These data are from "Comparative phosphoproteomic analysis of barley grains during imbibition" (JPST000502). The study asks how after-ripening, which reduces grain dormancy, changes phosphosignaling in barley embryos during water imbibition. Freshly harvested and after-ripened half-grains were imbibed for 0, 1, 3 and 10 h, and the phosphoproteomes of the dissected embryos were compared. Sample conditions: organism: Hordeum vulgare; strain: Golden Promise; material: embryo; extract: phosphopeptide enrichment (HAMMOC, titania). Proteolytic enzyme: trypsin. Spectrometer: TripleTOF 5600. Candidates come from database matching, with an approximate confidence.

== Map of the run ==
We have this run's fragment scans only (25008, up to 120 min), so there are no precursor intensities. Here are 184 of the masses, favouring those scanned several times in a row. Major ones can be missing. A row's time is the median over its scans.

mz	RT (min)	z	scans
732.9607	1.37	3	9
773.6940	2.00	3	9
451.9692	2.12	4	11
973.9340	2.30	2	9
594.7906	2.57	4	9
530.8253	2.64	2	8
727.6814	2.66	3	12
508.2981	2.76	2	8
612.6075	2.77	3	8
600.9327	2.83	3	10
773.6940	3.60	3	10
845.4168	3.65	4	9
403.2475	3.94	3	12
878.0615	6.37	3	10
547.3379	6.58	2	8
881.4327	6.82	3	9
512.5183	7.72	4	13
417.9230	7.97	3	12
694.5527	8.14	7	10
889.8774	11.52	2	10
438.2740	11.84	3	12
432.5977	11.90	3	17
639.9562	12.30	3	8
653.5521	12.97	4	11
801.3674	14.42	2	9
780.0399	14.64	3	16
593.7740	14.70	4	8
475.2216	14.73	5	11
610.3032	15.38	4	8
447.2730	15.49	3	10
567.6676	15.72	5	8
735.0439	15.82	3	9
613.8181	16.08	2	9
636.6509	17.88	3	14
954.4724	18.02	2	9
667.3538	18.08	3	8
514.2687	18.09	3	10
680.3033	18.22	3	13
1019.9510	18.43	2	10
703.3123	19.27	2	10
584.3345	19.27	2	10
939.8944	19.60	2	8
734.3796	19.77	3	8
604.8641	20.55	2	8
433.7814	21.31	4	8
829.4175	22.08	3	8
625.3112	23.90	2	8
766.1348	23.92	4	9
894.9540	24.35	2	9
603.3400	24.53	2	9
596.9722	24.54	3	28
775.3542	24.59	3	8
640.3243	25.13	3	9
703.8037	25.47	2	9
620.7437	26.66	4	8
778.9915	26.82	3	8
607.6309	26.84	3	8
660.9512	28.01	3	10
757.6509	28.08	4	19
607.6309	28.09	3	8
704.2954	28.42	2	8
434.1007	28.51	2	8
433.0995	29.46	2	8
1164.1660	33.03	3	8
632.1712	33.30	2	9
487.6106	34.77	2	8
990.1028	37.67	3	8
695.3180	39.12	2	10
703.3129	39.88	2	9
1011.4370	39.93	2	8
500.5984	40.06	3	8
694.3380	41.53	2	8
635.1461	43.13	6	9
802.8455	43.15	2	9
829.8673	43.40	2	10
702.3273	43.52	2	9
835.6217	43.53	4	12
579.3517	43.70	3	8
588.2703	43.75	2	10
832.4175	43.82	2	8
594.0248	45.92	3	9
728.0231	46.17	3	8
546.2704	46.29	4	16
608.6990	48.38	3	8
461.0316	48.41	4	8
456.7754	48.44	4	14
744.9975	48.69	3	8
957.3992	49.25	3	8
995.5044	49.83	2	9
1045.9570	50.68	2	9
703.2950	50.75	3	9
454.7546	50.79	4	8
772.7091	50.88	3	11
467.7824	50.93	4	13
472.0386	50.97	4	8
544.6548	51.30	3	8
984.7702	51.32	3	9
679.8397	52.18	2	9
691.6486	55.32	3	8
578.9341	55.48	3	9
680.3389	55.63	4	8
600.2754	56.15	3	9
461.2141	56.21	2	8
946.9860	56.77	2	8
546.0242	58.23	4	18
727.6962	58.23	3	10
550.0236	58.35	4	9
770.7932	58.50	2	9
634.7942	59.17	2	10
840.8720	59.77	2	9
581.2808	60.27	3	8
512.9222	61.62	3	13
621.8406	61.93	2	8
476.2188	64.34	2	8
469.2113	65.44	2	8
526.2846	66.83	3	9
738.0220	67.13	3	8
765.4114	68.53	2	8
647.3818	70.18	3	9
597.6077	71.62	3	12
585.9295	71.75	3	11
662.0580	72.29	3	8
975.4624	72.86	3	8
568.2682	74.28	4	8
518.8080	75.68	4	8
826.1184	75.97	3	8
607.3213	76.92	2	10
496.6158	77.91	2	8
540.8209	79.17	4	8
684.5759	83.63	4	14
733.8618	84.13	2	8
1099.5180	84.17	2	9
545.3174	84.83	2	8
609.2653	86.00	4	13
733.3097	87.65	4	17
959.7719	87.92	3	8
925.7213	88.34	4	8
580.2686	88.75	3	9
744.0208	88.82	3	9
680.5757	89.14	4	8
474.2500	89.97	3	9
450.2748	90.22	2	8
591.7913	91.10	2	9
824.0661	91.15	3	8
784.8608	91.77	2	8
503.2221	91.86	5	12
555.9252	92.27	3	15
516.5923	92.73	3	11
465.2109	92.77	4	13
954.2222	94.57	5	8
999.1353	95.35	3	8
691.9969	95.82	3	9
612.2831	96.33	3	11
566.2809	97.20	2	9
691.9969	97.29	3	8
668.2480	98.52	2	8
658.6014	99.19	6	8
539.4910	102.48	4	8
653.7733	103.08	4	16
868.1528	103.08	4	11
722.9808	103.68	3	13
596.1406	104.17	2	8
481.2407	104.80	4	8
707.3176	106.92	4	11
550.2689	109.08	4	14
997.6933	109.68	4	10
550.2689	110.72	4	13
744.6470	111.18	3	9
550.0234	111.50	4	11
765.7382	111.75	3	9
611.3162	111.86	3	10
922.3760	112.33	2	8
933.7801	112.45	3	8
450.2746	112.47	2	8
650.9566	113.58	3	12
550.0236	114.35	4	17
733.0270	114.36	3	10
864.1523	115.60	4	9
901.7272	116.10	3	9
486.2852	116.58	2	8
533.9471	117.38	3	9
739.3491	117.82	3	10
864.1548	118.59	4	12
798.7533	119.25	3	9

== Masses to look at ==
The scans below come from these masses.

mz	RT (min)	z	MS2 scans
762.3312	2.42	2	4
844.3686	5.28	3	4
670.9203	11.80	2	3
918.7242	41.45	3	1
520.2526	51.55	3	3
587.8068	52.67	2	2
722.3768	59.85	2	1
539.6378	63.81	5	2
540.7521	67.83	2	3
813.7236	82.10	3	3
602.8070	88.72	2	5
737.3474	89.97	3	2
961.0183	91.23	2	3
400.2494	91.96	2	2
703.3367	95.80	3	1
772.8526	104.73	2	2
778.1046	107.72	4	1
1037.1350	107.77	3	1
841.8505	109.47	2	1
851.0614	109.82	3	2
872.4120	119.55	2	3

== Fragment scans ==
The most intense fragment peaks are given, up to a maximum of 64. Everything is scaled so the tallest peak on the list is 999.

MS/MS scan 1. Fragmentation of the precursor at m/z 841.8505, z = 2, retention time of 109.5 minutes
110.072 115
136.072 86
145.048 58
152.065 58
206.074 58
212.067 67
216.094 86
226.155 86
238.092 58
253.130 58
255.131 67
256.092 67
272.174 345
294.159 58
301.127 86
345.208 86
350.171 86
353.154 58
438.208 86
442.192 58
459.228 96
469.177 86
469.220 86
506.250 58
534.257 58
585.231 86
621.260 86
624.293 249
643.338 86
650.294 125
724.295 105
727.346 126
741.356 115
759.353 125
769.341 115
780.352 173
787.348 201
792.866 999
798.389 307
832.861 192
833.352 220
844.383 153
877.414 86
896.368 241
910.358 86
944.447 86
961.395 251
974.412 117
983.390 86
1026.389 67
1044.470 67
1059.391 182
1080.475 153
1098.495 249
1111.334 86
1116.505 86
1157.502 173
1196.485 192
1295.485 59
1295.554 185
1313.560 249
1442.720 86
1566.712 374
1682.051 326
What it could be: {"WGSGVHYGPSESS[+79.9663]PR": "85%", "WGSGVHYGPSES[+79.9663]SPR": "5%", "WGSGVHYGPS[+79.9663]ESSPR": "5%"}
Assigned peaks under the best match: y2+ (272.174), y8+ (896.368), y10+ (1196.485), y11+ (1295.554), b6+ (624.293), b7+ (787.348), b8+ (844.383), b11+ (1157.502), y7-H3PO4+ (741.356), y8-H3PO4+ (798.389), y10-H3PO4+ (1098.495), b5-H2O+ (469.220), b7-H2O+ (769.341), b13-H3PO4+ (1313.560), precursor-H3PO4++ (792.866), precursor-H2O++ (832.861), precursor-NH3++ (833.352), int. GVH (294.159), imm H (110.072)

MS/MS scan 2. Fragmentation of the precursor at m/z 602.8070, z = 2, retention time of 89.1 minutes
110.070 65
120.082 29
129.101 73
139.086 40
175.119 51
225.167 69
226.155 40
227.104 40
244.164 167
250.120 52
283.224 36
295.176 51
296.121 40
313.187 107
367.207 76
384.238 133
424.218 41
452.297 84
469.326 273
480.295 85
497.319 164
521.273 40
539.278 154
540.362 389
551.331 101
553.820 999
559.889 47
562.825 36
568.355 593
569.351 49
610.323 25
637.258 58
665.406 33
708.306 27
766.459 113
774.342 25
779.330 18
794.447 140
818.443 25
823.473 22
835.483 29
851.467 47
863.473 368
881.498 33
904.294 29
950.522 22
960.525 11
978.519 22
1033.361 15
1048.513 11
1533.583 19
What it could be: {"RLNLAPES[+79.9663]PK": "99%"}
Assigned peaks: y2+ (244.164), y5+ (637.258), y6+ (708.306), y9+ (1048.513), b3+ (384.238), b4+ (497.319), b5+ (568.355), b6+ (665.406), b7+ (794.447), y1-H2O+ (129.101), y2-H2O+ (226.155), y3-H3PO4+ (313.187), y5-H3PO4+ (539.278), y6-H3PO4+ (610.323), y9-H3PO4+ (950.522), b3-NH3+ (367.207), b4-NH3+ (480.295), b5-NH3+ (551.331), b8-H3PO4+ (863.473), b9-H3PO4+ (960.525), a4+ (469.326), a5+ (540.362), a7+ (766.459), precursor-H3PO4++ (553.820), int. PE (227.104)

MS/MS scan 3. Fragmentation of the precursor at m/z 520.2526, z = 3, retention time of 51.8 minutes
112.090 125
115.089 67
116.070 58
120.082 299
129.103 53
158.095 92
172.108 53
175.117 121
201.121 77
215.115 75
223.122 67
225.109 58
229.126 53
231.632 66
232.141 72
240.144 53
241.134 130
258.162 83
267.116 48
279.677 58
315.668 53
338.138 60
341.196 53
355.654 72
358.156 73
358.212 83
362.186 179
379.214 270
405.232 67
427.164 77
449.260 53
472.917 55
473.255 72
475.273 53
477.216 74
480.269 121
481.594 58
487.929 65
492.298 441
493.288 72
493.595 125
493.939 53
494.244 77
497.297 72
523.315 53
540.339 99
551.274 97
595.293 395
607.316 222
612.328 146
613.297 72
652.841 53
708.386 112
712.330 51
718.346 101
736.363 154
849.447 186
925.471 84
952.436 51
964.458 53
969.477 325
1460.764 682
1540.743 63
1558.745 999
What it could be: {"TRT[+79.9663]RDLEDLFGR": "80%", "T[+79.9663]RTRDLEDLFGR": "20%"}
Assigned peaks under the best match: y1+ (175.117), y2+ (232.141), y3+ (379.214), y4+ (492.298), y5+ (607.316), y6+ (736.363), y7+ (849.447), y8+ (964.458), b5++ (355.654), b7+ (952.436), y1-NH3+ (158.095), y2-NH3+ (215.115), y3-NH3+ (362.186), y4-NH3+ (475.273), y6-H2O+ (718.346), b2-H2O+ (240.144), b2-NH3+ (241.134), b3-H3PO4+ (341.196), b4-H3PO4+ (497.297), b5-H3PO4+ (612.328), b8-H3PO4+ (969.477), precursor+ (1558.745), imm F (120.082)

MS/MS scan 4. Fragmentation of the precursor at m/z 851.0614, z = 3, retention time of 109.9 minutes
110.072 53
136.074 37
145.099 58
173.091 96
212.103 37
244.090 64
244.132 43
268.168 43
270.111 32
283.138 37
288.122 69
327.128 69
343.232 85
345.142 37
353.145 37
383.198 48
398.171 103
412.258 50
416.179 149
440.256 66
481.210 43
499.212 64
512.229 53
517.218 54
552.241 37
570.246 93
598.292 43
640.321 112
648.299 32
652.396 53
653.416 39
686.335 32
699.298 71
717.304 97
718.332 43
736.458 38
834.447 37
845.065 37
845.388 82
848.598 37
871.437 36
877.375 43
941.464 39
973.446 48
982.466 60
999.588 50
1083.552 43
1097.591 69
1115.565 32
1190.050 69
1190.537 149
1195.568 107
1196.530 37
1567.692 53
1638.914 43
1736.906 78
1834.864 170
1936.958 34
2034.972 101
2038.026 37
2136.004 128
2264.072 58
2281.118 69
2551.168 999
What it could be: {"TADGATAEPAVDEKPPS[+79.9663]PVKS[+79.9663]PVK": "99%"}
Assigned peaks: y3+ (343.232), y7+ (834.447), y10+ (1195.568), y13+ (1567.692), y16+ (1834.864), y17++ (982.466), y18+ (2034.972), y19+ (2136.004), y21+ (2264.072), y22++ (1190.050), b2+ (173.091), b3+ (288.122), b4+ (345.142), b5+ (416.179), b6+ (517.218), b8+ (717.304), y4-H3PO4+ (412.258), y7-H3PO4+ (736.458), y10-H3PO4+ (1097.591), y16-H3PO4+ (1736.906), y17-H2O++ (973.446), y18-H3PO4+ (1936.958), y19-H3PO4+ (2038.026), y21-H3PO4++ (1083.552), y22-H3PO4+ (2281.118), b3-H2O+ (270.111), b4-H2O+ (327.128), b5-H2O+ (398.171), b6-H2O+ (499.212), b7-H2O+ (570.246), b8-H2O+ (699.298), b15-H2O++ (718.332), a2+ (145.099), precursor-H2O+++ (845.065), precursor-NH3+++ (845.388), precursor+ (2551.168), int. PAV (268.168)

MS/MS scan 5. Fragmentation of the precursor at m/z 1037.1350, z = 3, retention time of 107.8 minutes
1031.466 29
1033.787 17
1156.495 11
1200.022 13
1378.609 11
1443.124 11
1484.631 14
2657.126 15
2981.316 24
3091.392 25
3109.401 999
What it could be: {"KPQVEESYGSGYGSRPQGGEEYGSAGYGGR": "60%", "something unlisted": "40%"}
Assigned peaks: y15+ (1484.631), y23++ (1156.495), y24++ (1200.022), y26+ (2657.126), y27++ (1378.609), y29+ (2981.316), precursor-NH3+++ (1031.466), precursor+ (3109.401)

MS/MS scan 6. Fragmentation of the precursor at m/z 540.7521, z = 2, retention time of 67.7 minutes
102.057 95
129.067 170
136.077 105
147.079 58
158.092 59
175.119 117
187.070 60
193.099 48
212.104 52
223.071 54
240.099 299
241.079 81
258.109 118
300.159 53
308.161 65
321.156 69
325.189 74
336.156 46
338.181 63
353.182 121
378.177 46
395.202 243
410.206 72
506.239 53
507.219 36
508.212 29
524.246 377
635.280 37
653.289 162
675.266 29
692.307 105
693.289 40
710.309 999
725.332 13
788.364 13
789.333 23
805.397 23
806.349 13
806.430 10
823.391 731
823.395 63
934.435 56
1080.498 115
What it could be: {"EQLGEEGYR": "99%"}
Assigned peaks: y1+ (175.119), y2+ (338.181), y3+ (395.202), y4+ (524.246), y5+ (653.289), y6+ (710.309), y7+ (823.395), b2+ (258.109), y1-NH3+ (158.092), y2-NH3+ (321.156), y3-NH3+ (378.177), y4-H2O+ (506.239), y4-NH3+ (507.219), y5-H2O+ (635.280), y6-NH3+ (693.289), b2-H2O+ (240.099), b2-NH3+ (241.079), b3-H2O+ (353.182), b4-H2O+ (410.206), a1+ (102.057), precursor+ (1080.498), int. GE (187.070), imm Y (136.077)

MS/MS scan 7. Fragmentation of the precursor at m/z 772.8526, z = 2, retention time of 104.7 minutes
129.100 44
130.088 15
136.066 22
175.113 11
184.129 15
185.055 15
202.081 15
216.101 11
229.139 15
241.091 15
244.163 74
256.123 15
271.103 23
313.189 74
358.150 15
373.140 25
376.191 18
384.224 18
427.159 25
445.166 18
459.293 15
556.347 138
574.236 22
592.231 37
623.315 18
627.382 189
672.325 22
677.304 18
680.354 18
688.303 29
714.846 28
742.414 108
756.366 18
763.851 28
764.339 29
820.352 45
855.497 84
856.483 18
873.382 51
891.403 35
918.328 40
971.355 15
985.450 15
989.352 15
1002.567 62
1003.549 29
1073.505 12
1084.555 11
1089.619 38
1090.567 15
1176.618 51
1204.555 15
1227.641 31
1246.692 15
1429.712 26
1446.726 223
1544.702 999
What it could be: {"SNS[+79.9663]SSFLDAPSKPK": "90%"}
Assigned peaks: y2+ (244.163), y4+ (459.293), y5+ (556.347), y6+ (627.382), y7+ (742.414), y8+ (855.497), y9+ (1002.567), y11+ (1176.618), y12++ (672.325), b2+ (202.081), b8+ (918.328), b9+ (989.352), y1-NH3+ (130.088), y13-H3PO4++ (680.354), b2-NH3+ (185.055), b3-H3PO4+ (271.103), b5-H3PO4+ (445.166), b6-H3PO4+ (592.231), b8-H3PO4+ (820.352), b9-H2O+ (971.355), precursor-H2O++ (763.851), precursor-NH3++ (764.339), precursor+ (1544.702), int. PSK (313.189), int. APSK (384.224)

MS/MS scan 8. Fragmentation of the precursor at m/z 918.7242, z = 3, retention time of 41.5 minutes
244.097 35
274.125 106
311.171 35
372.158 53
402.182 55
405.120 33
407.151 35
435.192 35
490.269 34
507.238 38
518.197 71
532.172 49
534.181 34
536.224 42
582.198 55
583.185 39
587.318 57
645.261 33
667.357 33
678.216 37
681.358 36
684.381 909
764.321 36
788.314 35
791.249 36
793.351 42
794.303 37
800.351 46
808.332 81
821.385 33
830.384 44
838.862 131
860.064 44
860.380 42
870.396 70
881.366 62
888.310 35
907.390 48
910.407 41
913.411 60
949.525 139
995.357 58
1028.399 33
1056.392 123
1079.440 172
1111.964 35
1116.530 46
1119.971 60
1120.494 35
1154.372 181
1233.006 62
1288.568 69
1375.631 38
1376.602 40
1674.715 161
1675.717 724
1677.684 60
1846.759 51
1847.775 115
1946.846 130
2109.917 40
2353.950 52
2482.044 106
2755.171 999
What it could be: {"IC[+57.0215]QDQYVGDPGPIC[+57.0215]RPWEC[+57.0215]C[+57.0215]DK isolated at M+1": "30%", "something unlisted": "70%"}
Assigned peaks: y4+ (582.198), y13+ (1674.715), y15+ (1846.759), b2+ (274.125), b3+ (402.182), b5+ (645.261), b6+ (808.332), b7+ (907.390), b9+ (1079.440), y13+ isotope (1675.717), y15+ isotope (1847.775)

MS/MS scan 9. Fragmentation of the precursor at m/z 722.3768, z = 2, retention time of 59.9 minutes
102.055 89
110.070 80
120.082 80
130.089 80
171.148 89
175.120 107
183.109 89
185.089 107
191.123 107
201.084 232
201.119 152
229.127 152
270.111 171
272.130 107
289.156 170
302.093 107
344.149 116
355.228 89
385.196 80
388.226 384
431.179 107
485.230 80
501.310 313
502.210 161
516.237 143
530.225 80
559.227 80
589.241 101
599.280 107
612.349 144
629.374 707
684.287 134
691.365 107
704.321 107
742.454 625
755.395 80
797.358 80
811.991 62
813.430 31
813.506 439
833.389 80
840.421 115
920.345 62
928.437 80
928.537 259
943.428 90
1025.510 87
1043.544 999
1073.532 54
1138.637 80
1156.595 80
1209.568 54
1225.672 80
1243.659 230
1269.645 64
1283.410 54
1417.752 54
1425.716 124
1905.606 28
What it could be: {"AESLDDAIQIVNR": "99%"}
Assigned peaks: y1+ (175.120), y2+ (289.156), y3+ (388.226), y4+ (501.310), y5+ (629.374), y6+ (742.454), y7+ (813.506), y8+ (928.537), y9+ (1043.544), y11+ (1243.659), b2+ (201.084), b5+ (516.237), b9+ (943.428), b12+ (1269.645), y5-NH3+ (612.349), y10-H2O+ (1138.637), y11-H2O+ (1225.672), b3-H2O+ (270.111), b7-H2O+ (684.287), b8-H2O+ (797.358), int. SLDD (431.179), imm E (102.055)

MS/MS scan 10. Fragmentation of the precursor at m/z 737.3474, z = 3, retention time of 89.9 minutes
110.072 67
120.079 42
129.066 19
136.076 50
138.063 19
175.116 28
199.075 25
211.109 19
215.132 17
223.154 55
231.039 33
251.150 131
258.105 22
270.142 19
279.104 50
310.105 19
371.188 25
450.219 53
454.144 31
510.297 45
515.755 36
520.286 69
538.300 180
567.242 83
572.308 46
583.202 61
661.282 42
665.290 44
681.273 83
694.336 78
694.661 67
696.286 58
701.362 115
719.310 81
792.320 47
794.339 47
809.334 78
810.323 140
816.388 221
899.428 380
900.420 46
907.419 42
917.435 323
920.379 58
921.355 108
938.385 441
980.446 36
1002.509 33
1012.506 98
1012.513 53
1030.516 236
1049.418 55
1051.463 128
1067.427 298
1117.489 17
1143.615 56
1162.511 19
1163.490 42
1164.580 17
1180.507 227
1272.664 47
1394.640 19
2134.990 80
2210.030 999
What it could be: {"HLSSLYDTLLEQNLC[+305.0682]R": "90%"}
Assigned peaks: y1+ (175.116), y2+ (583.202), y3+ (696.286), y4+ (810.323), y5+ (938.385), y6+ (1067.427), y7+ (1180.507), y9+ (1394.640), y14++ (980.446), b2+ (251.150), b5+ (538.300), b6+ (701.362), b7+ (816.388), b8+ (917.435), b9+ (1030.516), b10+ (1143.615), b10++ (572.308), b11+ (1272.664), y5-NH3+ (921.355), y6-H2O+ (1049.418), y7-H2O+ (1162.511), y7-NH3+ (1163.490), b5-H2O+ (520.286), b8-H2O+ (899.428), b8-H2O++ (450.219), b9-H2O+ (1012.513), a2+ (223.154), precursor+ (2210.030), imm H (110.072), imm Y (136.076)

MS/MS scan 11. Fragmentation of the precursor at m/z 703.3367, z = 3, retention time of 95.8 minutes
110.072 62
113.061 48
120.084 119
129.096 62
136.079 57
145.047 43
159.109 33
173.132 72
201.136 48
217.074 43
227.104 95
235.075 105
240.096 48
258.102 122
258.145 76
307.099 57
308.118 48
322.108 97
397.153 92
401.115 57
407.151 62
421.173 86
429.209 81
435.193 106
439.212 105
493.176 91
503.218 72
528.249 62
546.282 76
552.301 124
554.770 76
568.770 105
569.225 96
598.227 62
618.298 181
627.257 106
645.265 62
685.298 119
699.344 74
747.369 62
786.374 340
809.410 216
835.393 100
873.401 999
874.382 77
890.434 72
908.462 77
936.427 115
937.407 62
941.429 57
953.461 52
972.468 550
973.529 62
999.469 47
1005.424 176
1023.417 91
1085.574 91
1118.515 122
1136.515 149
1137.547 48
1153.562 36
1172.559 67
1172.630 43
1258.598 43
What it could be: {"DM[+15.9949]KPETFASLVSSM[+15.9949]LYEK": "90%"}
Assigned peaks: y3+ (439.212), y4+ (552.301), y5+ (699.344), y6+ (786.374), y7+ (873.401), y8+ (972.468), y9+ (1085.574), b8+ (936.427), b10+ (1136.515), b10++ (568.770), b11++ (618.298), b15++ (835.393), y2-H2O+ (258.145), b9-H2O+ (1005.424), b9-H2O++ (503.218), b10-H2O+ (1118.515), a2+ (235.075), int. PE (227.104), int. SSM[+15.9949] (322.108), int. VSSM[+15.9949] (421.173), int. SSM[+15.9949]L (435.193), imm F (120.084)

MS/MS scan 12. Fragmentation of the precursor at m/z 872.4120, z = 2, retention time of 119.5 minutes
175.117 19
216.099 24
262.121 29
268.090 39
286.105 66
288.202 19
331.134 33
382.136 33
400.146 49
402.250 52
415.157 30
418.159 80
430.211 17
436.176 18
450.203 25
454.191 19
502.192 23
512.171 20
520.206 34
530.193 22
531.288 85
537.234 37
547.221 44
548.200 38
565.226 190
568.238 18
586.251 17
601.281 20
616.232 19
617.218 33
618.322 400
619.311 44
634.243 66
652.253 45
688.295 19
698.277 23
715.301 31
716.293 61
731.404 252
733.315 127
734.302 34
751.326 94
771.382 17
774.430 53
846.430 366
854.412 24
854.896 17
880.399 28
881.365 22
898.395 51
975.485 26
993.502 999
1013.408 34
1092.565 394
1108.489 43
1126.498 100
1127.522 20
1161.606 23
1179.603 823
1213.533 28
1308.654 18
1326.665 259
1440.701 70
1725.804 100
What it could be: {"DSTNFSVFDISENLR": "99%"}
Assigned peaks: y1+ (175.117), y2+ (288.202), y3+ (402.250), y4+ (531.288), y5+ (618.322), y6+ (731.404), y7+ (846.430), y8+ (993.502), y9+ (1092.565), y10+ (1179.603), y11+ (1326.665), y12+ (1440.701), y13++ (771.382), b4+ (418.159), b5+ (565.226), b6+ (652.253), b7+ (751.326), b8+ (898.395), b9+ (1013.408), b10+ (1126.498), b11+ (1213.533), y8-H2O+ (975.485), y10-H2O+ (1161.606), y11-H2O+ (1308.654), b3-H2O+ (286.105), b4-H2O+ (400.146), b5-H2O+ (547.221), b5-NH3+ (548.200), b6-H2O+ (634.243), b7-H2O+ (733.315), b7-NH3+ (734.302), b8-H2O+ (880.399), b8-NH3+ (881.365), b10-H2O+ (1108.489), a5+ (537.234), int. TN (216.099)

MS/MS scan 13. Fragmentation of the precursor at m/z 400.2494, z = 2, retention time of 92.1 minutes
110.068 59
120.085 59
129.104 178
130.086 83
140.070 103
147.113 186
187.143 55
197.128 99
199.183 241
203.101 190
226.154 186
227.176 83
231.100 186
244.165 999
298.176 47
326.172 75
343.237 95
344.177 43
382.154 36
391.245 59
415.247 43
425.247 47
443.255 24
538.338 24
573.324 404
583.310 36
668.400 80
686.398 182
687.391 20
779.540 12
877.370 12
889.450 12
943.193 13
What it could be: {"LLTEVPK": "80%", "ILDTLPK": "10%", "IISEIPK": "10%"}
Assigned peaks under the best match: y1+ (147.113), y2+ (244.165), y3+ (343.237), y5+ (573.324), y6+ (686.398), b2+ (227.176), y1-NH3+ (130.086), y2-H2O+ (226.154), y6-H2O+ (668.400), a2+ (199.183), precursor-H2O++ (391.245), int. VP (197.128), int. TE-CO (203.101), int. TE (231.100), int. EVP (326.172)

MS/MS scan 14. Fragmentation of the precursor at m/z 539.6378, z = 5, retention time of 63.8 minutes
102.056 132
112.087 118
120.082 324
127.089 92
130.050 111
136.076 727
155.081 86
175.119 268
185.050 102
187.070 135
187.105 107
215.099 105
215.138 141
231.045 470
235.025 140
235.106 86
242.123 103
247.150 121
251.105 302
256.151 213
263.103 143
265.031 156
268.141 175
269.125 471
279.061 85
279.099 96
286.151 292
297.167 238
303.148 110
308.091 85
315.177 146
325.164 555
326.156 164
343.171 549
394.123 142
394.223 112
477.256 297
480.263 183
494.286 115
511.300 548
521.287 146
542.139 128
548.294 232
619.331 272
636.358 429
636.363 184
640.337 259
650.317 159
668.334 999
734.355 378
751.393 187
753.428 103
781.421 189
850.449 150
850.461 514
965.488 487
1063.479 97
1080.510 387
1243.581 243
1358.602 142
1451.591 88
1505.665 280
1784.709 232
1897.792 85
What it could be: {"ERGPVEIC[+305.0682]FDYDDVDAAYRR": "90%"}
Assigned peaks: y1+ (175.119), y3+ (494.286), y5+ (636.358), y6+ (751.393), y7+ (850.449), y8+ (965.488), y9+ (1080.510), y10+ (1243.581), y11+ (1358.602), y12+ (1505.665), b2+ (286.151), b3+ (343.171), b6+ (668.334), b7+ (781.421), b10+ (1451.591), y3-NH3+ (477.256), y4-NH3+ (548.294), y5-NH3+ (619.331), y6-NH3+ (734.355), y9-NH3+ (1063.479), b2-H2O+ (268.141), b2-NH3+ (269.125), b3-H2O+ (325.164), b5-H2O+ (521.287), b6-H2O+ (650.317), b6-NH3++ (326.156), a1+ (102.056), a3+ (315.177), a6+ (640.337), a7+ (753.428), int. GP (155.081), int. DA (187.070), int. AY (235.106), int. FD (263.103), int. DY (279.099), int. DYD (394.123), imm R-NH3 (112.087), imm F (120.082), imm Y (136.076)

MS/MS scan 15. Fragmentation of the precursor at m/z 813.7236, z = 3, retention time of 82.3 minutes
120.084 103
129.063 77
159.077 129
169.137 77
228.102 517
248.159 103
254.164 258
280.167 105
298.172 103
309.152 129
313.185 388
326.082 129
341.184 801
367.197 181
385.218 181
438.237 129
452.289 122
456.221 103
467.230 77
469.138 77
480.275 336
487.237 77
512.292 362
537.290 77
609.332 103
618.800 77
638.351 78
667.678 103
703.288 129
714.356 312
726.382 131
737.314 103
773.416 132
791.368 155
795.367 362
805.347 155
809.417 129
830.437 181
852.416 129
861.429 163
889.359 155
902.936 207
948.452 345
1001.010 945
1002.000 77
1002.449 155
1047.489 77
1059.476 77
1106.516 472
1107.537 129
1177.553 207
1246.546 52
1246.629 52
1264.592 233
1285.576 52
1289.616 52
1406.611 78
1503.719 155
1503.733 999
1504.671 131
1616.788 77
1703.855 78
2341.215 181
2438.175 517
What it could be: {"SAS[+79.9663]LPVTSIPAASASASFSDSLHR": "90%", "S[+79.9663]ASLPVTSIPAASASASFSDSLHR": "10%"}
Assigned peaks under the best match: y4+ (512.292), y6+ (714.356), y7+ (861.429), y8+ (948.452), y10+ (1106.516), y11+ (1177.553), y12+ (1264.592), y15+ (1503.719), y16+ (1616.788), y17+ (1703.855), y17++ (852.416), y18++ (902.936), y20++ (1001.010), b2+ (159.077), y9-NH3+ (1002.449), b3-H3PO4+ (228.102), b4-H3PO4+ (341.184), b5-H3PO4+ (438.237), b7-H3PO4+ (638.351), b8-H2O+ (805.347)

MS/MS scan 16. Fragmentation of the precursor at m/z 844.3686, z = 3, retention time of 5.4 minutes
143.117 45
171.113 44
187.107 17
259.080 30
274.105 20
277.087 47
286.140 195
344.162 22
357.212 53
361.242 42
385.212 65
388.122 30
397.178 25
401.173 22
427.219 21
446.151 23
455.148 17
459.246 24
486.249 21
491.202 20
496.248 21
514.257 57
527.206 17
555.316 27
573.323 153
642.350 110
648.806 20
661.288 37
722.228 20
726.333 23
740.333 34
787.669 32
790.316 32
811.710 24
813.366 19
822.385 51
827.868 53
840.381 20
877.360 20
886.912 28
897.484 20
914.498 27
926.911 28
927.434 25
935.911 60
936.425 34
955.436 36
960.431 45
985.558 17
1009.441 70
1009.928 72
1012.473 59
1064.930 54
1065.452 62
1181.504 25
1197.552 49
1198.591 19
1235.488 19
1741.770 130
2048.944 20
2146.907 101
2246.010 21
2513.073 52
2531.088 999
What it could be: {"GLDVEM[+15.9949]ESGDADVNAGSKS[+79.9663]PDTLK": "98%"}
Assigned peaks: y3+ (361.242), y5+ (573.323), y6+ (740.333), y8+ (955.436), y9+ (1012.473), y11+ (1197.552), y12++ (648.806), y16++ (827.868), y17+ (1741.770), y18++ (935.911), y19++ (1009.441), y20+ (2146.907), y22+++ (787.669), b2+ (171.113), b3+ (286.140), b4+ (385.212), b5+ (514.257), b6+ (661.288), b7+ (790.316), b8+ (877.360), b12+ (1235.488), y4-NH3+ (459.246), y5-H2O+ (555.316), y6-H3PO4+ (642.350), y9-H3PO4+ (914.498), y17-H3PO4++ (822.385), y18-H3PO4++ (886.912), y18-H2O++ (926.911), y19-H3PO4++ (960.431), y20-H3PO4+ (2048.944), y20-H2O++ (1064.930), y20-NH3++ (1065.452), b5-H2O+ (496.248), b7-CH4SO+ (726.333), b8-CH4SO+ (813.366), a2+ (143.117), a4+ (357.212), precursor-H3PO4+++ (811.710), precursor+ (2531.088), int. ESG (274.105), int. EM[+15.9949] (277.087), int. PDTL (427.219)

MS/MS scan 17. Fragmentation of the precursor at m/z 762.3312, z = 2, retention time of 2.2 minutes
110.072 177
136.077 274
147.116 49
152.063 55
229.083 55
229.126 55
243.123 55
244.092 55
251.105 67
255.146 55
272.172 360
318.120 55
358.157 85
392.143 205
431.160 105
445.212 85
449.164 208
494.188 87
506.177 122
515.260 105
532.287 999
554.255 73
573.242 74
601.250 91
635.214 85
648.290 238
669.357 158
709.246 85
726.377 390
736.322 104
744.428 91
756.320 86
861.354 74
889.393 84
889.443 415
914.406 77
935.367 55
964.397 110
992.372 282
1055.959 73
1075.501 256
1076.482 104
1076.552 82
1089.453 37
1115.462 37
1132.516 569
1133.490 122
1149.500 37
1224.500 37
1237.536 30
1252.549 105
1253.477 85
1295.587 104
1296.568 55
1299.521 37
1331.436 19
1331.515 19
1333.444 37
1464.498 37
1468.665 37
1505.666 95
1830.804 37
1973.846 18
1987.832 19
What it could be: {"[+42.0106]-ADYGGEYGHPYPR": "99%"}
Assigned peaks: y2+ (272.172), y4+ (532.287), y5+ (669.357), y6+ (726.377), y7+ (889.443), y7++ (445.212), y9+ (1075.501), y10+ (1132.516), y11+ (1295.587), y11++ (648.290), b2+ (229.083), b3+ (392.143), b4+ (449.164), b9+ (992.372), y2-NH3+ (255.146), y4-NH3+ (515.260), b4-H2O+ (431.160), b12-H2O+ (1331.515), int. GGE (244.092), imm H (110.072), imm Y (136.077)

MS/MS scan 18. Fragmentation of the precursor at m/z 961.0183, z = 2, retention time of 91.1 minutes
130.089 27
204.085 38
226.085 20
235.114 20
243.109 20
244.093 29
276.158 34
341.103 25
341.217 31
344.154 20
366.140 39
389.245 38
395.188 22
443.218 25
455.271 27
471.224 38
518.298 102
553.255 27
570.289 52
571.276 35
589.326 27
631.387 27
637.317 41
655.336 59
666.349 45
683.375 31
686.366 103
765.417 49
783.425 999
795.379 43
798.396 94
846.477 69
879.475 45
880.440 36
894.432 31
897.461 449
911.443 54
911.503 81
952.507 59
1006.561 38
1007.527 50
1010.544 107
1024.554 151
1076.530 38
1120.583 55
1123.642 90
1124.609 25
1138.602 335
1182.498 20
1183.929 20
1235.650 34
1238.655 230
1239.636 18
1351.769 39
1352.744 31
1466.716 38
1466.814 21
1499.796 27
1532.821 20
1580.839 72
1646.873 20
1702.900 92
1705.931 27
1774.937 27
What it could be: {"VLQNDIDLLNPPAELEK": "99%"}
Assigned peaks: y2+ (276.158), y3+ (389.245), y5+ (589.326), y6+ (686.366), y7+ (783.425), y8+ (897.461), y9+ (1010.544), y10+ (1123.642), y11+ (1238.655), y12+ (1351.769), y14+ (1580.839), b3+ (341.217), b5+ (570.289), b6+ (683.375), b7+ (798.396), b9+ (1024.554), b10+ (1138.602), b11+ (1235.650), b14+ (1532.821), b16+ (1774.937), y7-H2O+ (765.417), y8-NH3+ (880.440), b5-NH3+ (553.255), b6-NH3+ (666.349), b9-H2O+ (1006.561), b9-NH3+ (1007.527), b10-H2O+ (1120.583), precursor-NH3++ (952.507), int. QN (243.109), int. LQND (471.224), int. PPAELE (637.317)

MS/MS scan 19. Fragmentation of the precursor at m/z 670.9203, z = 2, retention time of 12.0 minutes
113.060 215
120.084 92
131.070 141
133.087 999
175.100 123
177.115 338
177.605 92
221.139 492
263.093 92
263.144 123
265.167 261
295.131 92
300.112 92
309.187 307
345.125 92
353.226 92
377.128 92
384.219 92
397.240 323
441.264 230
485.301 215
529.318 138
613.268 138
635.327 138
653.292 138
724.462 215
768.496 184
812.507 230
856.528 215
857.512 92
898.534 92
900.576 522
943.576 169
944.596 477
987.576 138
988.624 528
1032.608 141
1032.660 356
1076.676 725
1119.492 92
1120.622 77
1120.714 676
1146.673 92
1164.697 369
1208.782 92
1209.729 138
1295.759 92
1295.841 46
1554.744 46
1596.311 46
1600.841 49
What it could be: unidentified

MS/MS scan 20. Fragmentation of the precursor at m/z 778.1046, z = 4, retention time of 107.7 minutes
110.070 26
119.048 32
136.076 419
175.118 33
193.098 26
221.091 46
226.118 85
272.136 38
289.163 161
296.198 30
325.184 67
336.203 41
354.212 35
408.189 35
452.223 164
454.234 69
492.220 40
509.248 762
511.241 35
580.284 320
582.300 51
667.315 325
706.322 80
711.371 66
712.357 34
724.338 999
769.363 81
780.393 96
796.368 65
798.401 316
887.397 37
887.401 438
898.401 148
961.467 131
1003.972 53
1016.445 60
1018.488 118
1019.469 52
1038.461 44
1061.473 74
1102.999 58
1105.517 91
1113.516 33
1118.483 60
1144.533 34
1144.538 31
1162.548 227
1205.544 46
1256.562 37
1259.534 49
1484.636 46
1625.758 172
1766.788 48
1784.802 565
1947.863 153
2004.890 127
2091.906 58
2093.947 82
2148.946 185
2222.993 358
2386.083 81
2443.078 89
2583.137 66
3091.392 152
What it could be: {"KPQVEESYGSGYGSRPQGGEEYGSAGYGGR": "99%"}
Assigned peaks: y1+ (175.118), y3+ (289.163), y4+ (452.223), y5+ (509.248), y6+ (580.284), y7+ (667.315), y8+ (724.338), y9+ (887.401), y10+ (1016.445), y13+ (1259.534), y15+ (1484.636), y18+ (1784.802), y19+ (1947.863), y20+ (2004.890), y21+ (2091.906), y22+ (2148.946), b3+ (354.212), b6+ (711.371), b7+ (798.401), b8+ (961.467), b9+ (1018.488), b10+ (1105.517), b11+ (1162.548), b15+ (1625.758), b20+ (2093.947), b21+ (2222.993), b22+ (2386.083), b23+ (2443.078), y3-NH3+ (272.136), y5-NH3+ (492.220), y8-H2O+ (706.322), y18-H2O+ (1766.788), b3-H2O+ (336.203), b7-H2O+ (780.393), b11-H2O+ (1144.533), b20-H2O++ (1038.461), b21-H2O++ (1102.999), b24-H2O++ (1256.562), b25-H2O+ (2583.137), int. YG-CO (193.098), int. YG (221.091), int. PQ (226.118), int. PQVE (454.234), imm Y (136.076)

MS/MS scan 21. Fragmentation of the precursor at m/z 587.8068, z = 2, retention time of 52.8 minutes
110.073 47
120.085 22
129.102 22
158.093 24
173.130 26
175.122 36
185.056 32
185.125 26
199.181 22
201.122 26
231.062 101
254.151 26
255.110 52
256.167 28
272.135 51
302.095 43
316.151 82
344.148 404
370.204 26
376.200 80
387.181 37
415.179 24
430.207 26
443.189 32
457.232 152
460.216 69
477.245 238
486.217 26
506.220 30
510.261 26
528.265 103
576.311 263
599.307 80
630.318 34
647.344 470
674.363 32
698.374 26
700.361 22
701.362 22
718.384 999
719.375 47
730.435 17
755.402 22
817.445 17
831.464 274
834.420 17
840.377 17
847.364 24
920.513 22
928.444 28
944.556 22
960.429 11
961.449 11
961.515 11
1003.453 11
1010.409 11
What it could be: {"DDLLAAVTSNR": "99%"}
Assigned peaks: y1+ (175.122), y3+ (376.200), y4+ (477.245), y5+ (576.311), y6+ (647.344), y7+ (718.384), y8+ (831.464), y9+ (944.556), b2+ (231.062), b3+ (344.148), b4+ (457.232), b5+ (528.265), b6+ (599.307), b7+ (698.374), y1-NH3+ (158.093), y2-NH3+ (272.135), y4-NH3+ (460.216), y6-NH3+ (630.318), y7-H2O+ (700.361), y7-NH3+ (701.362), b5-H2O+ (510.261), a3+ (316.151), int. LAA (256.167)

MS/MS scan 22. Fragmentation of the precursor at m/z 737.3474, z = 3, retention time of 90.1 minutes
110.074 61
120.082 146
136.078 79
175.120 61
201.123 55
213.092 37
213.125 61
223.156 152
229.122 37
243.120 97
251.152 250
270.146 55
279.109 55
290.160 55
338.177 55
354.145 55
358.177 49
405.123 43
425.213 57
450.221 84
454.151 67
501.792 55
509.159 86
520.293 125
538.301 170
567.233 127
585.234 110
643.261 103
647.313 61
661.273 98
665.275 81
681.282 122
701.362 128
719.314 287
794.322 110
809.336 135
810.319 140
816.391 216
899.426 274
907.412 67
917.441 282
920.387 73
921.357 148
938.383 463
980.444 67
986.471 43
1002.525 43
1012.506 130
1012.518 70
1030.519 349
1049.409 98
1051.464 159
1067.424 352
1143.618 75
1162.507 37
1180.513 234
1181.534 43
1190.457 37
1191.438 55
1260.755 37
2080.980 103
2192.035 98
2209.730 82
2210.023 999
The same precursor as scan 10 and at about the same time. The peaks in common include that scan's b9+, b10+, y1+, y4+, y5+, y6+, y7+ and y14++.
What it could be: {"HLSSLYDTLLEQNLC[+305.0682]R": "85%", "something unlisted": "15%"}
Assigned peaks: y1+ (175.120), y4+ (810.319), y5+ (938.383), y6+ (1067.424), y7+ (1180.513), y8++ (647.313), y14++ (980.444), b2+ (251.152), b3+ (338.177), b4+ (425.213), b5+ (538.301), b6+ (701.362), b7+ (816.391), b8+ (917.441), b9+ (1030.519), b10+ (1143.618), y5-NH3+ (921.357), y6-H2O+ (1049.409), y7-H2O+ (1162.507), b5-H2O+ (520.293), b8-H2O+ (899.426), b8-H2O++ (450.221), b9-H2O+ (1012.506), a2+ (223.156), a9+ (1002.525), precursor+ (2210.023), int. LS (201.123), imm H (110.074), imm Y (136.078)

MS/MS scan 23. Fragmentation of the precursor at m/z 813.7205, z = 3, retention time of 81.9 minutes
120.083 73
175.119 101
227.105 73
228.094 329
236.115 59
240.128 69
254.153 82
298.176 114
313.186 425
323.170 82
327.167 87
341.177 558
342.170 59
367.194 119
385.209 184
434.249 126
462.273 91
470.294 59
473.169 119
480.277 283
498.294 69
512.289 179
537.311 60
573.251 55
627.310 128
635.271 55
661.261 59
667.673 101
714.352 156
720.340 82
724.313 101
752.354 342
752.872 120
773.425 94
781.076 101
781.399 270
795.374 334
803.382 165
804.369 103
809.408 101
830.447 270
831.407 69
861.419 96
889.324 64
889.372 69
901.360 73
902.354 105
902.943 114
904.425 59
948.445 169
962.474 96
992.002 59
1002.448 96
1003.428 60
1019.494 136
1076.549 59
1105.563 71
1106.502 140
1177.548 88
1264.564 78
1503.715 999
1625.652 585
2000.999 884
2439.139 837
The same precursor as scan 15 and at about the same time. A modification may sit on another residue here, which would move the fragments between the two sites. The peaks in common include scan 15's y6+, y7+, y8+, y10+, y11+, y12+, y15+ and y18++.
What it could be: {"S[+79.9663]ASLPVTSIPAASASASFSDSLHR": "55%", "SAS[+79.9663]LPVTSIPAASASASFSDSLHR": "40%"}
Assigned peaks under the best match: y1+ (175.119), y4+ (512.289), y5+ (627.310), y6+ (714.352), y7+ (861.419), y8+ (948.445), y9+ (1019.494), y10+ (1106.502), y11+ (1177.548), y12+ (1264.564), y15+ (1503.715), y15++ (752.354), y18++ (902.943), y20+ (2000.999), b6+ (635.271), y9-NH3+ (1002.448), y20-H2O++ (992.002), b3-H3PO4+ (228.094), b4-H3PO4+ (341.177), b6-H3PO4+ (537.311), precursor-H3PO4+++ (781.076), precursor+ (2439.139), int. SLP (298.176), int. PAAS (327.167), imm F (120.083)

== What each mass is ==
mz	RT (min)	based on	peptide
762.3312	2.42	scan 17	[+42.0106]-ADYGGEYGHPYPR
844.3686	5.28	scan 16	GLDVEM[+15.9949]ESGDADVNAGSKS[+79.9663]PDTLK
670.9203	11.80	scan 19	unlabelled
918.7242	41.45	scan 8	IC[+57.0215]QDQYVGDPGPIC[+57.0215]RPWEC[+57.0215]C[+57.0215]DK isolated at M+1 (only a guess)
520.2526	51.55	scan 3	TRT[+79.9663]RDLEDLFGR (site uncertain)
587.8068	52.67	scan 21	DDLLAAVTSNR
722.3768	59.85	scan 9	AESLDDAIQIVNR
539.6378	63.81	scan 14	ERGPVEIC[+305.0682]FDYDDVDAAYRR
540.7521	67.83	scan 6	EQLGEEGYR
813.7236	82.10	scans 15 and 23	SAS[+79.9663]LPVTSIPAASASASFSDSLHR (site uncertain)
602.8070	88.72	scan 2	RLNLAPES[+79.9663]PK
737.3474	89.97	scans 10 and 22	HLSSLYDTLLEQNLC[+305.0682]R
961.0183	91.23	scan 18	VLQNDIDLLNPPAELEK
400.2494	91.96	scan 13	LLTEVPK (uncertain)
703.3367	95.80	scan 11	DM[+15.9949]KPETFASLVSSM[+15.9949]LYEK
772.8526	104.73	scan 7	SNS[+79.9663]SSFLDAPSKPK
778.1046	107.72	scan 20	KPQVEESYGSGYGSRPQGGEEYGSAGYGGR
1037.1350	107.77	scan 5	KPQVEESYGSGYGSRPQGGEEYGSAGYGGR (uncertain)
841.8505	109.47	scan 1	WGSGVHYGPSESS[+79.9663]PR (site uncertain)
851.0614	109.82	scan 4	TADGATAEPAVDEKPPS[+79.9663]PVKS[+79.9663]PVK
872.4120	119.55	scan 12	DSTNFSVFDISENLR